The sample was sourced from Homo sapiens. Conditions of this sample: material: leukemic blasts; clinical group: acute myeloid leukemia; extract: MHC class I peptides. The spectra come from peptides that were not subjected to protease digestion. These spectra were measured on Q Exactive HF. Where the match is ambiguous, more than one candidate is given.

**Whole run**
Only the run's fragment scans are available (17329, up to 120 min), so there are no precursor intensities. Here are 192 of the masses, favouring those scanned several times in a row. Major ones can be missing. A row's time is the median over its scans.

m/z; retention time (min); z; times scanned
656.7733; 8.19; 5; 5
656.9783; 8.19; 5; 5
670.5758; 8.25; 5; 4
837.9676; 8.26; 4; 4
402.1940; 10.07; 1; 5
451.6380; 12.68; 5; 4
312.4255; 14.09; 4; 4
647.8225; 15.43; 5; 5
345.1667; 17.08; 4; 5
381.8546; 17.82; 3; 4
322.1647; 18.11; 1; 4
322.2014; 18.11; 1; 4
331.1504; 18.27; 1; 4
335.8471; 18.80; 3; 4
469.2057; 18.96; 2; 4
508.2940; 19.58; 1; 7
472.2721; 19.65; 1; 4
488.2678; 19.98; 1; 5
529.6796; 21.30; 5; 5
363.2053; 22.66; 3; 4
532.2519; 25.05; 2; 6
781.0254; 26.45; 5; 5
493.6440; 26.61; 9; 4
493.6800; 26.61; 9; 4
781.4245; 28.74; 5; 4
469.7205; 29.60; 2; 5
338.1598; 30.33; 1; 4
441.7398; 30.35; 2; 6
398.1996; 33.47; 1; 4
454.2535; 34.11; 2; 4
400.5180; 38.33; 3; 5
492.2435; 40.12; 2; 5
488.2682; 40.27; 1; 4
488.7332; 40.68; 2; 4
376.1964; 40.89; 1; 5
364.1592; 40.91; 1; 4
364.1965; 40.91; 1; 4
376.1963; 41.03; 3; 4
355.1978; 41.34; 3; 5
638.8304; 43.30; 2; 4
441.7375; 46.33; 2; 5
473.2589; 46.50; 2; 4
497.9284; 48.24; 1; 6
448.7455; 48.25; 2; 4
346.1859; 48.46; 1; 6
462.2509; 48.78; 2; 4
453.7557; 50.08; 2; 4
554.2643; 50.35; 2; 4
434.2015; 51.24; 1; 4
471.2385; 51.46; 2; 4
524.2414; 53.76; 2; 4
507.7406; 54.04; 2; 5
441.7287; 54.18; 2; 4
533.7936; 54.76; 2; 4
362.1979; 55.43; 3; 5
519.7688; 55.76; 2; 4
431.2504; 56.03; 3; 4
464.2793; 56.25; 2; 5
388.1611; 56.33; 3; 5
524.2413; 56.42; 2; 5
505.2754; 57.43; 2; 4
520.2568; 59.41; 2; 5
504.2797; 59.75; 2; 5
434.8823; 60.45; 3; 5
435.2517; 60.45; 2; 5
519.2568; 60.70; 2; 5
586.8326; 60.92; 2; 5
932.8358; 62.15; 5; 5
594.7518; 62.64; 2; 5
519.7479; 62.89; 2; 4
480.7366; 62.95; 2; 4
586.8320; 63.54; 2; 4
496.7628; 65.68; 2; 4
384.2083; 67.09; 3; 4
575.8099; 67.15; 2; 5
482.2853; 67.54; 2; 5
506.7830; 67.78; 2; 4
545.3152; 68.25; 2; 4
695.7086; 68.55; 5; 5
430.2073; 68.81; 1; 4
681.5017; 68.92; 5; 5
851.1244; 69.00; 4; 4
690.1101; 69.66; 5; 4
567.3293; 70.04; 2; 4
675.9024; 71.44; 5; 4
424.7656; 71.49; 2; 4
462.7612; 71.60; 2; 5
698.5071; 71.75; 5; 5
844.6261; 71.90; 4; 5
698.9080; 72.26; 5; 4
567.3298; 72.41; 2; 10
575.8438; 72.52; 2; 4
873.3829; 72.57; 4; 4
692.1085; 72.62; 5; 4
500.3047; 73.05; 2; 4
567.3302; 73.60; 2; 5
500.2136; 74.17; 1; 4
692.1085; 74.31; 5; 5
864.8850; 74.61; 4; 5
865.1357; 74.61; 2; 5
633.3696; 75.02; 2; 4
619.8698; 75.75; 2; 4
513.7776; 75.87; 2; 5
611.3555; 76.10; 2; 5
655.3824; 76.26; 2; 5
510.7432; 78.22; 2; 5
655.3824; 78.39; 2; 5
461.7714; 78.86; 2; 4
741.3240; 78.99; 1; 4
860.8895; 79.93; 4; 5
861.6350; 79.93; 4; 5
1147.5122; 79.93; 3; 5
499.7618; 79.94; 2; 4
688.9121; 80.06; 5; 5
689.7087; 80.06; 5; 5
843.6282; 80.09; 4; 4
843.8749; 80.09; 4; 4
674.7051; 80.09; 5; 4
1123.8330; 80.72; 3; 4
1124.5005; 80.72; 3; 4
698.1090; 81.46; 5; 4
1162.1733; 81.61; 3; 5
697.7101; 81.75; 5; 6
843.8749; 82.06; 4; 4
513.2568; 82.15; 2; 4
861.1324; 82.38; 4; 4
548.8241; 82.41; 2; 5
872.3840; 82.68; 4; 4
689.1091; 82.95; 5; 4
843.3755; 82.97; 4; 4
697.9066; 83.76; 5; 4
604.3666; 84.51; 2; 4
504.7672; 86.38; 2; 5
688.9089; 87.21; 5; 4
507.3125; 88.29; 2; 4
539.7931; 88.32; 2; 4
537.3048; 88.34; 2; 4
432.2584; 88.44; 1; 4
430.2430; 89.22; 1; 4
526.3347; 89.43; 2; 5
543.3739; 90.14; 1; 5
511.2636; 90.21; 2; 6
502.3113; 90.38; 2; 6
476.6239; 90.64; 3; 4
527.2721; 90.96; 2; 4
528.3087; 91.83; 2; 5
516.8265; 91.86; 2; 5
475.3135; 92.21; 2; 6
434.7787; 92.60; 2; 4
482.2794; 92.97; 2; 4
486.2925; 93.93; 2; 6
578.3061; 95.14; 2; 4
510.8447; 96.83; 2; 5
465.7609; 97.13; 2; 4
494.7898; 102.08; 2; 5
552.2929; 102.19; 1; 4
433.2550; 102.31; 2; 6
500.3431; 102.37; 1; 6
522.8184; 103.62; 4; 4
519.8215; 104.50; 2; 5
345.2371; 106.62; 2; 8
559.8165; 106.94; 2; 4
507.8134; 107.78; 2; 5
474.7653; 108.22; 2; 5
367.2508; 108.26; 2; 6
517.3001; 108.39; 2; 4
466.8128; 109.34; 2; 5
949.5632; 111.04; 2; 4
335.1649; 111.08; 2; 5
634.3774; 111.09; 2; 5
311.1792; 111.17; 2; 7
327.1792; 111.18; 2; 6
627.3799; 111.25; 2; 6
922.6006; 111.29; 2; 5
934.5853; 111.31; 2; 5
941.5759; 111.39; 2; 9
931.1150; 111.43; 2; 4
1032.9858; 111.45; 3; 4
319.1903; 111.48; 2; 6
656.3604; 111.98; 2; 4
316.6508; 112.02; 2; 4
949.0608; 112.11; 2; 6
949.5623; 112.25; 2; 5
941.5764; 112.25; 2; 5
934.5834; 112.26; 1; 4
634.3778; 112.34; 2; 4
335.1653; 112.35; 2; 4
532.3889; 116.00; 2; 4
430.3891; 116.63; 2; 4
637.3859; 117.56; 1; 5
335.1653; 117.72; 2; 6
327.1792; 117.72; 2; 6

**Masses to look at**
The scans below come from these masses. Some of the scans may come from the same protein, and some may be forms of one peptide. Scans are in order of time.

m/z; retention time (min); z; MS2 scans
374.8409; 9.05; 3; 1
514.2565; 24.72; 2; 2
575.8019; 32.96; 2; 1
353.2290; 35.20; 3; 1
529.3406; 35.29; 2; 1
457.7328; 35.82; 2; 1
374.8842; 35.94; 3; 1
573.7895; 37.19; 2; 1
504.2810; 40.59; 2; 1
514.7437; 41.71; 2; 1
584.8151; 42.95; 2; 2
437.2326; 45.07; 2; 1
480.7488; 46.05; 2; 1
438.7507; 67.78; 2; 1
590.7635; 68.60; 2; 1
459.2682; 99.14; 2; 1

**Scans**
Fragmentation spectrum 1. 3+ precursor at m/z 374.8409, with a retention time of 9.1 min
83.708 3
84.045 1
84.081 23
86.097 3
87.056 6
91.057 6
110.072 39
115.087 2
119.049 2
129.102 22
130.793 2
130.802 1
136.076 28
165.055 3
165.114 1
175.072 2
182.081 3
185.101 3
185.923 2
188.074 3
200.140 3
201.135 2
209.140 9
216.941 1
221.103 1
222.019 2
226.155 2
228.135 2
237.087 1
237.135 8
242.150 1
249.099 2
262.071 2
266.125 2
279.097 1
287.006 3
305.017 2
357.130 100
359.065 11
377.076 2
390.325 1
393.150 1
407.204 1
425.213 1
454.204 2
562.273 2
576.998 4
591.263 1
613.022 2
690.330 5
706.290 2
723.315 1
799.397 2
Peak identities: 182.081: y1, 237.135: b2, 425.213: b4, 562.273: b5, 690.330: b6, 279.097: y2-NH3, 407.204: b4-H2O, 209.140: a2, 454.204: internal-STHQ, 84.045: imm Q-NH3, 87.056: imm N, 110.072: imm H, 136.076: imm Y
Top hit: HVSTHQHNY - very strong, 99%
Source protein: Myc proto-oncogene protein (MYC, P01106)

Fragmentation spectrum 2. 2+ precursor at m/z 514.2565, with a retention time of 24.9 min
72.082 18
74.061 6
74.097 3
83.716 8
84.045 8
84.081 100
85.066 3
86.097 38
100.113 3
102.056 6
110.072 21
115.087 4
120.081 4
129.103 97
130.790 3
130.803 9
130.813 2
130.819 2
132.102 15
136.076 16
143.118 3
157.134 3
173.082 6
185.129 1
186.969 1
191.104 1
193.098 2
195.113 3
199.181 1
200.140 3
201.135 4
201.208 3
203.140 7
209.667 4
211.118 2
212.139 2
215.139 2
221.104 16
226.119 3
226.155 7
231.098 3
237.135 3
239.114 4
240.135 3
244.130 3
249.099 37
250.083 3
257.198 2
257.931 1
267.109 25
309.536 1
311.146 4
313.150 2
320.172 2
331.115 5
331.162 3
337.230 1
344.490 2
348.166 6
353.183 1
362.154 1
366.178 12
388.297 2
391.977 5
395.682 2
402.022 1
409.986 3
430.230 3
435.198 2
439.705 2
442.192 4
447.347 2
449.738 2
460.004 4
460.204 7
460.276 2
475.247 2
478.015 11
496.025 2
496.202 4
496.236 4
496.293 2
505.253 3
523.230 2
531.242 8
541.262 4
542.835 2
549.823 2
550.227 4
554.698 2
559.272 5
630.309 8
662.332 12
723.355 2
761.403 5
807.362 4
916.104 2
Peak identities: 132.102: y1, 203.140: y2, 460.276: y4, 662.332: y6, 761.403: y7, 449.738: y8 2+, 267.109: b2, 366.178: b3, 185.129: y2-H2O, 249.099: b2-H2O, 348.166: b3-H2O, 435.198: b4-H2O, 550.227: b5-H2O, 807.362: b7-H2O, 439.705: b8-H2O 2+, 102.056: a1, 239.114: a2, 505.253: parent-H2O 2+, 313.150: internal-SDK-H2O, 331.162: internal-SDK, 430.230: internal-VSDK, 460.204: internal-SDKE, 72.082: imm V, 84.045: imm E-H2O, 84.081: imm K-NH3, 86.097: imm L/I, 110.072: imm H
Top hit: EHVSDKEAL - very strong, 99%
Source protein: Integral membrane protein 2C (ITM2C, Q9NQX7)

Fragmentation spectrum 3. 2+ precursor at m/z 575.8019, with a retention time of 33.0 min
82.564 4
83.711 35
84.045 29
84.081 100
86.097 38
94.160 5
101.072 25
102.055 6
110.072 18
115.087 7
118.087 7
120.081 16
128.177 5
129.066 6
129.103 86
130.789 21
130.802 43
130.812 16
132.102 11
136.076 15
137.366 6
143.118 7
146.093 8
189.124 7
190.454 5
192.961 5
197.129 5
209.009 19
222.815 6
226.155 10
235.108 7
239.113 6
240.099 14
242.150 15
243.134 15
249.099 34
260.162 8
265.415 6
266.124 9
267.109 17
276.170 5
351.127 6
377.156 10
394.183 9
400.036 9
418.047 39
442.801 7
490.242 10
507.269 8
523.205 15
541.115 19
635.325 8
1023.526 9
Peak identities: 132.102: y1, 260.162: y2, 266.124: b2, 394.183: b3, 507.269: b4, 635.325: b5, 242.150: y2-H2O, 243.134: y2-NH3, 249.099: b2-NH3, 377.156: b3-NH3, 490.242: b4-NH3, 101.072: a1, 84.045: imm Q-NH3, 86.097: imm L/I, 110.072: imm H
Top hit: QHQLQQQQL - very strong, 99%
Source protein: PAX-interacting protein 1 (PAXIP1, Q6ZW49)

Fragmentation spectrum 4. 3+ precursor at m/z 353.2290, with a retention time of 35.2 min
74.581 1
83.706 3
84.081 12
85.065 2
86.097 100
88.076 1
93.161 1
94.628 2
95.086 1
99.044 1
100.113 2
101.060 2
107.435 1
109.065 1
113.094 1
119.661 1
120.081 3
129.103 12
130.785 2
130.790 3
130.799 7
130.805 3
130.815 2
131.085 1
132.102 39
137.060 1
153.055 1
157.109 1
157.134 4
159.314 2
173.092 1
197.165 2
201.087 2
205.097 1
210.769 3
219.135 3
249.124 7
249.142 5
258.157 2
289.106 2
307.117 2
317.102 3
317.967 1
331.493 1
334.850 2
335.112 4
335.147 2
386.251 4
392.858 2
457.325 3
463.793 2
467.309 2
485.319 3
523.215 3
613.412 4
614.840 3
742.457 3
Peak identities: 132.102: y1, 258.157: b2, 386.251: b3, 485.319: b4, 613.412: b5, 742.457: b6, 463.793: b8 2+, 467.309: b4-H2O, 457.325: a4, 173.092: internal-EA-CO, 201.087: internal-EA, 84.081: imm K-NH3, 86.097: imm L/I
Top hit: RTKVKEALL - very strong, 99%
Source protein: Peptide-N(4)-(N-acetyl-beta-glucosaminyl)asparagine amidase (NGLY1, Q96IV0)

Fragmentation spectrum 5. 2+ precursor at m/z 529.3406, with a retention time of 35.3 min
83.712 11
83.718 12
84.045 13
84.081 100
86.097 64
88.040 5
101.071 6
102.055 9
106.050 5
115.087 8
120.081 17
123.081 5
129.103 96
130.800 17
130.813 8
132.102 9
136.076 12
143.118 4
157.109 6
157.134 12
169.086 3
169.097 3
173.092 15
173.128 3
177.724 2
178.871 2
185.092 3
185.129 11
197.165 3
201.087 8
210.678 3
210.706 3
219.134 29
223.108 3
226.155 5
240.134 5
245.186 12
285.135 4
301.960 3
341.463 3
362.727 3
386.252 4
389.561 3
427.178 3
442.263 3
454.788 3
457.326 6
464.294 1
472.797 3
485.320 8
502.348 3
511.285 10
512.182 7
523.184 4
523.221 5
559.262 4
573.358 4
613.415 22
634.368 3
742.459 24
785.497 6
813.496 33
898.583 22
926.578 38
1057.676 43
Same neutral mass as scan 4, in a different charge state and at about the same time. Recurring here: scan 4's b3, b4, b5, b6 and y1.
Peak identities: 132.102: y1, 245.186: y2, 573.358: y5, 386.252: b3, 485.320: b4, 613.415: b5, 742.459: b6, 813.496: b7, 926.578: b8, 362.727: b6-H2O 2+, 454.788: b8-H2O 2+, 457.326: a4, 785.497: a7, 898.583: a8, 1057.676: parent, 442.263: internal-KEAL, 84.045: imm E-H2O, 84.081: imm K-NH3, 86.097: imm L/I, 102.055: imm E
Top hit: RTKVKEALL - very strong, 99%
Source protein: Peptide-N(4)-(N-acetyl-beta-glucosaminyl)asparagine amidase (NGLY1, Q96IV0)

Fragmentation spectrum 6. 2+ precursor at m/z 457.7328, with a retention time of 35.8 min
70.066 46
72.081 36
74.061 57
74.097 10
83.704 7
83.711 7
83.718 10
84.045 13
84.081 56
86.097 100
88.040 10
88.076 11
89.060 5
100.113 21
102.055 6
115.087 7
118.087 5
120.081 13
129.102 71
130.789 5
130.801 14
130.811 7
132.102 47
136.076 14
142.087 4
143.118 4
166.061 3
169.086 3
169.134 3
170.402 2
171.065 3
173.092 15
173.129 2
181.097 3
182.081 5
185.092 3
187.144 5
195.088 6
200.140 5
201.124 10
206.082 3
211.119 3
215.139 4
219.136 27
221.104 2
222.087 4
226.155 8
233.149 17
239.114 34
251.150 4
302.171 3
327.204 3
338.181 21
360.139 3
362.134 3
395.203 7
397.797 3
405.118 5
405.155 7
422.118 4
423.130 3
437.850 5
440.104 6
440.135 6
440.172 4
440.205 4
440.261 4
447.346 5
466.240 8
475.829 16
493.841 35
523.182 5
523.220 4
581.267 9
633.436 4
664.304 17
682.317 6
Peak identities: 132.102: y1, 233.149: y2, 239.114: b2, 338.181: b3, 395.203: b4, 466.240: b5, 581.267: b6, 682.317: b7, 215.139: y2-H2O, 221.104: b2-H2O, 664.304: b7-H2O, 74.061: a1, 211.119: a2, 72.081: imm V, 86.097: imm L/I, 88.040: imm D
Top hit: THVGADTTL - very strong, 99%
Source protein: Copper-transporting ATPase 1 (ATP7A, Q04656)

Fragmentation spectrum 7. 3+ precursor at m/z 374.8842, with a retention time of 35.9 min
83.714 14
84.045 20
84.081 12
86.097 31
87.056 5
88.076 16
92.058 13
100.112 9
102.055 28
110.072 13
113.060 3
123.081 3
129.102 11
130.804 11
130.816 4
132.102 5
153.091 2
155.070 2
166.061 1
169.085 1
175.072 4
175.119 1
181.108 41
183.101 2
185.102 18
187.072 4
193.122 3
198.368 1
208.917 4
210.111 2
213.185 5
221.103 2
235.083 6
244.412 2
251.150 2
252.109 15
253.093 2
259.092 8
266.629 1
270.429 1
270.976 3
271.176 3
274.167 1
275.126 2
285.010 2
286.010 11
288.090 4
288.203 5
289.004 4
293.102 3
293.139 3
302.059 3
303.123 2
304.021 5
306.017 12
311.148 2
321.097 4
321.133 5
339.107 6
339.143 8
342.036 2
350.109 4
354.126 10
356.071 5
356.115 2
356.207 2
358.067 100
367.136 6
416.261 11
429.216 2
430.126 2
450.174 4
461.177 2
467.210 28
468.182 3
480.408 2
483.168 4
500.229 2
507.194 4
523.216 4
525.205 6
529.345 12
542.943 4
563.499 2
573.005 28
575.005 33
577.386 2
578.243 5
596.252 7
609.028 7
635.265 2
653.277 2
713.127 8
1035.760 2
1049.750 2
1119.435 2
Peak identities: 132.102: y1, 288.203: y2, 416.261: y3, 529.345: y4, 252.109: b2, 367.136: b3, 271.176: y2-NH3, 235.083: b2-NH3, 350.109: b3-NH3, 87.056: a1, 339.143: a3, 84.045: imm Q-NH3, 84.081: imm K-NH3, 86.097: imm L/I, 110.072: imm H
Top hit: NHDKVLQRL - very strong, 99%
Source protein: Pleckstrin homology domain-containing family M member 2 (PLEKHM2, Q8IWE5)

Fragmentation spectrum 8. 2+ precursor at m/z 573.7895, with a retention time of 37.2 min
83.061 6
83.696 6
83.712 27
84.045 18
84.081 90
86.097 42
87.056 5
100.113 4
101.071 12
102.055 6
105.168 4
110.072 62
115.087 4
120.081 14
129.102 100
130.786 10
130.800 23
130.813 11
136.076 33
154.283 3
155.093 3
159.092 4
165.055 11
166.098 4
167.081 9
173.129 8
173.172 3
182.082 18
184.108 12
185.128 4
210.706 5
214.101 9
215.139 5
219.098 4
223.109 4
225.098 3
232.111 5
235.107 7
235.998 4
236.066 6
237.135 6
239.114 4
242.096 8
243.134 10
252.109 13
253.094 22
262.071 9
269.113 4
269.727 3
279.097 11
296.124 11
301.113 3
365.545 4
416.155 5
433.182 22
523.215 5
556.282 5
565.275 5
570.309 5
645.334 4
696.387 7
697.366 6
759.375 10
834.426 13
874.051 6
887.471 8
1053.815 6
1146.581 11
Peak identities: 182.082: y1, 296.124: y2, 433.182: y3, 645.334: y5, 759.375: y6, 887.471: y7, 279.097: y2-NH3, 416.155: y3-NH3, 242.096: b2-H2O, 696.387: b6-H2O, 697.366: b6-NH3, 834.426: b7-NH3, 101.071: a1, 232.111: a2, 565.275: parent-NH3 2+, 84.045: imm Q-NH3, 84.081: imm K-NH3, 86.097: imm L/I, 87.056: imm N, 110.072: imm H, 136.076: imm Y
Top hit: QMKNIVHNY - very strong, 99%
Source protein: Epsin-1 (EPN1, Q9Y6I3)

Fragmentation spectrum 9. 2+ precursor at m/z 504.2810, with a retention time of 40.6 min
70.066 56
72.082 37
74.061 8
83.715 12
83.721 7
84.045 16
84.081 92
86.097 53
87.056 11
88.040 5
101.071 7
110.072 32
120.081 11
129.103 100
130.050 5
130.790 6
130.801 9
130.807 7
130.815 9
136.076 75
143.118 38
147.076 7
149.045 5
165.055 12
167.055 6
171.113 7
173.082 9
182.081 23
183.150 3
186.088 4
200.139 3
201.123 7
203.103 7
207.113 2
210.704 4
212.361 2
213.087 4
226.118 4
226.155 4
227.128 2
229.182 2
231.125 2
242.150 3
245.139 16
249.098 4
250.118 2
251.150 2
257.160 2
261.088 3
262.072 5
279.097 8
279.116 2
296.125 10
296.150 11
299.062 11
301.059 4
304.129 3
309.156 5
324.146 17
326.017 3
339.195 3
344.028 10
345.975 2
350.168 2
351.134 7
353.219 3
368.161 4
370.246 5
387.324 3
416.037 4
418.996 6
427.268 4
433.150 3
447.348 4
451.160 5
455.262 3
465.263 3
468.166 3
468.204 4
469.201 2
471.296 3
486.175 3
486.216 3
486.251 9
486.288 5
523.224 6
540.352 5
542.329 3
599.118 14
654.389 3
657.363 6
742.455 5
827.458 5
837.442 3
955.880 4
Peak identities: 182.081: y1, 296.125: y2, 468.204: y4, 837.442: y7, 171.113: b2, 427.268: b4, 540.352: b5, 279.097: y2-NH3, 143.118: a2, 370.246: internal-KQL, 471.296: internal-KQLT, 72.082: imm V, 74.061: imm T, 84.045: imm Q-NH3, 84.081: imm K-NH3, 86.097: imm L/I, 87.056: imm N, 101.071: imm Q, 136.076: imm Y
Top hit: AVKQLTANY - weak, 40%
Source protein: TATA-binding protein-associated factor 172 (BTAF1, O14981), if the peptide is right

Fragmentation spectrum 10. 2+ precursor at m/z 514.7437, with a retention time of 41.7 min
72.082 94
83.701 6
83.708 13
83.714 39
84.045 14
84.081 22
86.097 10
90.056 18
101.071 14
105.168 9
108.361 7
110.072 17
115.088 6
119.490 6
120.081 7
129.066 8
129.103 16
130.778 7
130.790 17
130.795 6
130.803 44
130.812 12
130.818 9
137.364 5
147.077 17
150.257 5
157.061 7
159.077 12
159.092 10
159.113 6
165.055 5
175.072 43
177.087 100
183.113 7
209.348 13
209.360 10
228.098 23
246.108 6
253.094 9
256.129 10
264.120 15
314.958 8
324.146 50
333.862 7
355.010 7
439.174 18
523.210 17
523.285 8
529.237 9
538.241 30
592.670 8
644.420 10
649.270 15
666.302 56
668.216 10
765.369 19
Peak identities: 90.056: y1, 177.087: y2, 264.120: y3, 324.146: b2, 439.174: b3, 538.241: b4, 666.302: b5, 765.369: b6, 159.077: y2-H2O, 246.108: y3-H2O, 649.270: b5-NH3, 147.077: internal-SS-CO, 157.061: internal-SS-H2O, 175.072: internal-SS, 253.094: internal-HD, 72.082: imm V, 84.045: imm Q-NH3, 101.071: imm Q, 110.072: imm H, 159.092: imm W
Top hit: WHDVQVSSA - very strong, 99%
Source protein: Tumor protein D54 (TPD52L2, O43399)

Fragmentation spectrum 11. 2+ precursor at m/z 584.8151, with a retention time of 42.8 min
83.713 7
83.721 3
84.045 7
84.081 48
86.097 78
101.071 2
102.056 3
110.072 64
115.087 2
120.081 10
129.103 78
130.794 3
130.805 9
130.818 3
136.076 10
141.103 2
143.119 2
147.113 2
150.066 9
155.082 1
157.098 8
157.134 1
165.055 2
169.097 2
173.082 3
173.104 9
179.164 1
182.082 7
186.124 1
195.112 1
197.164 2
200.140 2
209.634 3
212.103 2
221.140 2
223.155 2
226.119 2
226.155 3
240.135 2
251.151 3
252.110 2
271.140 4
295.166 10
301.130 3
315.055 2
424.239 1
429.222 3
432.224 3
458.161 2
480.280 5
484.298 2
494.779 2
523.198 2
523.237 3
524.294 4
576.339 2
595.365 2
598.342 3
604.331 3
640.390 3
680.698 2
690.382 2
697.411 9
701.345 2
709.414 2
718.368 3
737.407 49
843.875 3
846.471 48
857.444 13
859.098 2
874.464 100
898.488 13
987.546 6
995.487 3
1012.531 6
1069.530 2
Peak identities: 182.082: y1, 295.166: y2, 432.224: y3, 898.488: y7, 1012.531: y8, 157.098: b2, 271.140: b3, 524.294: b5, 737.407: b7, 874.464: b8, 987.546: b9, 857.444: b8-NH3, 429.222: b8-NH3 2+, 129.103: a2, 709.414: a7, 846.471: a8, 212.103: internal-NP, 223.155: internal-HL-CO, 251.151: internal-HL, 252.110: internal-NH, 604.331: internal-PRVNH, 86.097: imm L/I, 110.072: imm H, 136.076: imm Y
Top hit: GVNPRVNHLY - very strong, 99%
Source protein: Plastin-2 (LCP1, P13796)

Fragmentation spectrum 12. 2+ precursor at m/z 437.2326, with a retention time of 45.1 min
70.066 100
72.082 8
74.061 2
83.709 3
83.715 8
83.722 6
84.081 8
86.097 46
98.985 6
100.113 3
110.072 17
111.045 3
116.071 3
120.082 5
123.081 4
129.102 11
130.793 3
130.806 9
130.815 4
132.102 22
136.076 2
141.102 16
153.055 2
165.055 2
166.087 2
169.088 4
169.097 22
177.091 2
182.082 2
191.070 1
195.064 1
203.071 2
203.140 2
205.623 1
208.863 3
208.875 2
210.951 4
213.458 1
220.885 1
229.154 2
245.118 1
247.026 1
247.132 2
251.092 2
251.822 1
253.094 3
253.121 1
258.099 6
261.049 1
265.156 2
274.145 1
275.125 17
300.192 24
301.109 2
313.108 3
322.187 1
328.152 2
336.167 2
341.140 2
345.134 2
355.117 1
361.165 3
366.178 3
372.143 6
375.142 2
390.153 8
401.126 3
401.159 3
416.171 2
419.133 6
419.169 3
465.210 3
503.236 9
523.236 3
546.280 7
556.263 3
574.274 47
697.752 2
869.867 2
Peak identities: 132.102: y1, 203.140: y2, 300.192: y3, 275.125: b2, 390.153: b3, 503.236: b4, 574.274: b5, 336.167: b6 2+, 372.143: b3-H2O, 556.263: b5-H2O, 247.132: a2, 546.280: a5, 141.102: internal-AP-CO, 169.097: internal-AP, 253.094: internal-HD, 366.178: internal-HDL, 70.066: imm P, 86.097: imm L/I, 110.072: imm H
Top hit: HHDLAPAL - very strong, 99%
Source protein: Nuclear pore complex protein Nup107 (NUP107, P57740)

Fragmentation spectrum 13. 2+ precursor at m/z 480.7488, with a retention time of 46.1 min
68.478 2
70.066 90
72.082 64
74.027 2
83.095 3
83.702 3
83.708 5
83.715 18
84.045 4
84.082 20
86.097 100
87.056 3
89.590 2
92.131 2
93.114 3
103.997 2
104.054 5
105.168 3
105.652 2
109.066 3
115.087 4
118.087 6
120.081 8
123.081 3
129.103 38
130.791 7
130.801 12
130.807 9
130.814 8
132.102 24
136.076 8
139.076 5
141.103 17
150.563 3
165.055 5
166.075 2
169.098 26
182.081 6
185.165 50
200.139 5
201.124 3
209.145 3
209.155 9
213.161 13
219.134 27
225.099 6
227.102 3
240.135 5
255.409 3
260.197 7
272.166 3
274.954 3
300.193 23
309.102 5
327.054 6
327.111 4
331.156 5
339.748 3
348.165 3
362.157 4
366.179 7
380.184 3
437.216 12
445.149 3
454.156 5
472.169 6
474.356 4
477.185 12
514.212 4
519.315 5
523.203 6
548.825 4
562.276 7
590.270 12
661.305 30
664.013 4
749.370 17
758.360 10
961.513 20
Against scan 12, the neutral mass is about 87.03 Da heavier. The peaks in common include that scan's y1 and y3. Moved by the same mass: scan 12's b2 to 362.157 (b3 here), b3 to 477.185 (b4 here), b4 to 590.270 (b5 here), b5 to 661.305 (b6 here).
Peak identities: 132.102: y1, 300.193: y3, 225.099: b2, 362.157: b3, 477.185: b4, 590.270: b5, 661.305: b6, 331.156: b6 2+, 758.360: b7, 562.276: a5, 240.135: internal-APA, 366.179: internal-HDL, 437.216: internal-HDLA, 70.066: imm P, 86.097: imm L/I
Top hit: SHHDLAPAL - very strong, 99%
Source protein: Nuclear pore complex protein Nup107 (NUP107, P57740)

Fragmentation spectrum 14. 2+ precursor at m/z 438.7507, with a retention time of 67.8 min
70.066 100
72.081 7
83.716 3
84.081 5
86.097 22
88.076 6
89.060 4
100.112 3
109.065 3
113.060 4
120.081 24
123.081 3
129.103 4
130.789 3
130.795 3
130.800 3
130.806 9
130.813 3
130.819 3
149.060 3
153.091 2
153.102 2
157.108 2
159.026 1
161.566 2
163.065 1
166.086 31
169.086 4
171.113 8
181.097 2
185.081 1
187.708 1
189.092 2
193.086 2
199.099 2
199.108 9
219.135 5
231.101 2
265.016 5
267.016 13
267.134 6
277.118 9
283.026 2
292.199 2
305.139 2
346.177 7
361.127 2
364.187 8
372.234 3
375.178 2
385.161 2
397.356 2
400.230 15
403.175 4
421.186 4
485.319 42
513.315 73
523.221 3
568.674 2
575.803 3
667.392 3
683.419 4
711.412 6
Peak identities: 166.086: y1, 267.134: y2, 364.187: y3, 400.230: b4, 513.315: b5, 711.412: b7, 346.177: y3-H2O, 372.234: a4, 485.319: a5, 683.419: a7, 171.113: internal-PT-CO, 181.097: internal-PT-H2O, 199.108: internal-PT, 70.066: imm P, 86.097: imm L/I, 120.081: imm F
Top hit: RTAALPTF - strong, 95%
Source protein: Cell cycle control protein 50A (TMEM30A, Q9NV96) (or a close relative)

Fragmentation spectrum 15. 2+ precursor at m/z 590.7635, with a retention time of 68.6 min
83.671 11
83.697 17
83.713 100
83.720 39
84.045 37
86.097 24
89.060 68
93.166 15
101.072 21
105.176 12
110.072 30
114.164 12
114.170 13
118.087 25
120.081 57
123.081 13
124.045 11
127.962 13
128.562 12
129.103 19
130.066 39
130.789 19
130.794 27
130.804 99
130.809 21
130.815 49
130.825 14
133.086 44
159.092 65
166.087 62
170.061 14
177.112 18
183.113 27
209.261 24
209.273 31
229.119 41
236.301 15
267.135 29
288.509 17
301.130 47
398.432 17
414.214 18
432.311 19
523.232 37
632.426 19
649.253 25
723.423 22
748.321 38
Peak identities: -
Top hit: no confident match

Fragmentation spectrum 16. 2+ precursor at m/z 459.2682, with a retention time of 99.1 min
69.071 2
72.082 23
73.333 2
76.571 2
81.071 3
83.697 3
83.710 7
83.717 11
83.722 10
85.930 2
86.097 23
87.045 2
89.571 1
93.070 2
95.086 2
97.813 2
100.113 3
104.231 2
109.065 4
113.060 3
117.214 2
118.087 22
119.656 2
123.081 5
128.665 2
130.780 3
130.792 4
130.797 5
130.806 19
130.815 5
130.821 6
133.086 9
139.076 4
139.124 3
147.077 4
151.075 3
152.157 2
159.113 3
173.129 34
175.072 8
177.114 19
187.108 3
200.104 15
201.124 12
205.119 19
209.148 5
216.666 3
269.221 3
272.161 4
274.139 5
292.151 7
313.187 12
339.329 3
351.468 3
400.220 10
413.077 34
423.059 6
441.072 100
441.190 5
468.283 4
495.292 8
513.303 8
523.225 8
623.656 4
Peak identities: 118.087: y1, 205.119: y2, 292.151: y3, 201.124: b2, 272.161: b3, 400.220: b4, 513.303: b5, 187.108: y2-H2O, 274.139: y3-H2O, 495.292: b5-H2O, 173.129: a2, 313.187: internal-IAQ, 72.082: imm V, 86.097: imm L/I
Top hit: SIAQIISSV - very strong, 99%
Source protein: Ras-responsive element-binding protein 1 (RREB1, Q92766)

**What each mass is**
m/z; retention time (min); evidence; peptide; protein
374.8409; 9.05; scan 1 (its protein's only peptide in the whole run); HVSTHQHNY; MYC (rests on one peptide)
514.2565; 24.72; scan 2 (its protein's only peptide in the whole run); EHVSDKEAL; ITM2C (rests on one peptide)
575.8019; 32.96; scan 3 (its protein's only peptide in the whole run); QHQLQQQQL; PAXIP1 (rests on one peptide)
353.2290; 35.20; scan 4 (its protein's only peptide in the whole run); RTKVKEALL; NGLY1 (rests on one peptide)
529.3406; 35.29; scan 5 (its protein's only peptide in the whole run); RTKVKEALL; NGLY1 (rests on one peptide)
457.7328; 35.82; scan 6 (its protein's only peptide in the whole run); THVGADTTL; ATP7A (rests on one peptide)
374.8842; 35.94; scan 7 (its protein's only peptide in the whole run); NHDKVLQRL; PLEKHM2 (rests on one peptide)
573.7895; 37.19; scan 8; QMKNIVHNY; EPN1
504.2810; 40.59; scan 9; AVKQLTANY (only a guess); BTAF1, if the peptide is right
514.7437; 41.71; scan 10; WHDVQVSSA; TPD52L2
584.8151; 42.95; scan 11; GVNPRVNHLY; LCP1
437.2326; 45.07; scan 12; HHDLAPAL; NUP107
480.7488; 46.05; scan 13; SHHDLAPAL; NUP107
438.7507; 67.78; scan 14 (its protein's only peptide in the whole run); RTAALPTF; TMEM30A (or a close relative) (rests on one peptide)
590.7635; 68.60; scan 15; unknown; -
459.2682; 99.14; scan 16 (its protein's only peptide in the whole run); SIAQIISSV; RREB1 (rests on one peptide)

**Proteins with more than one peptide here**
- Scans 12 and 13: 2 peptides of Nuclear pore complex protein Nup107 (NUP107, P57740). These scans cover residues 652-660 of its 925 residues.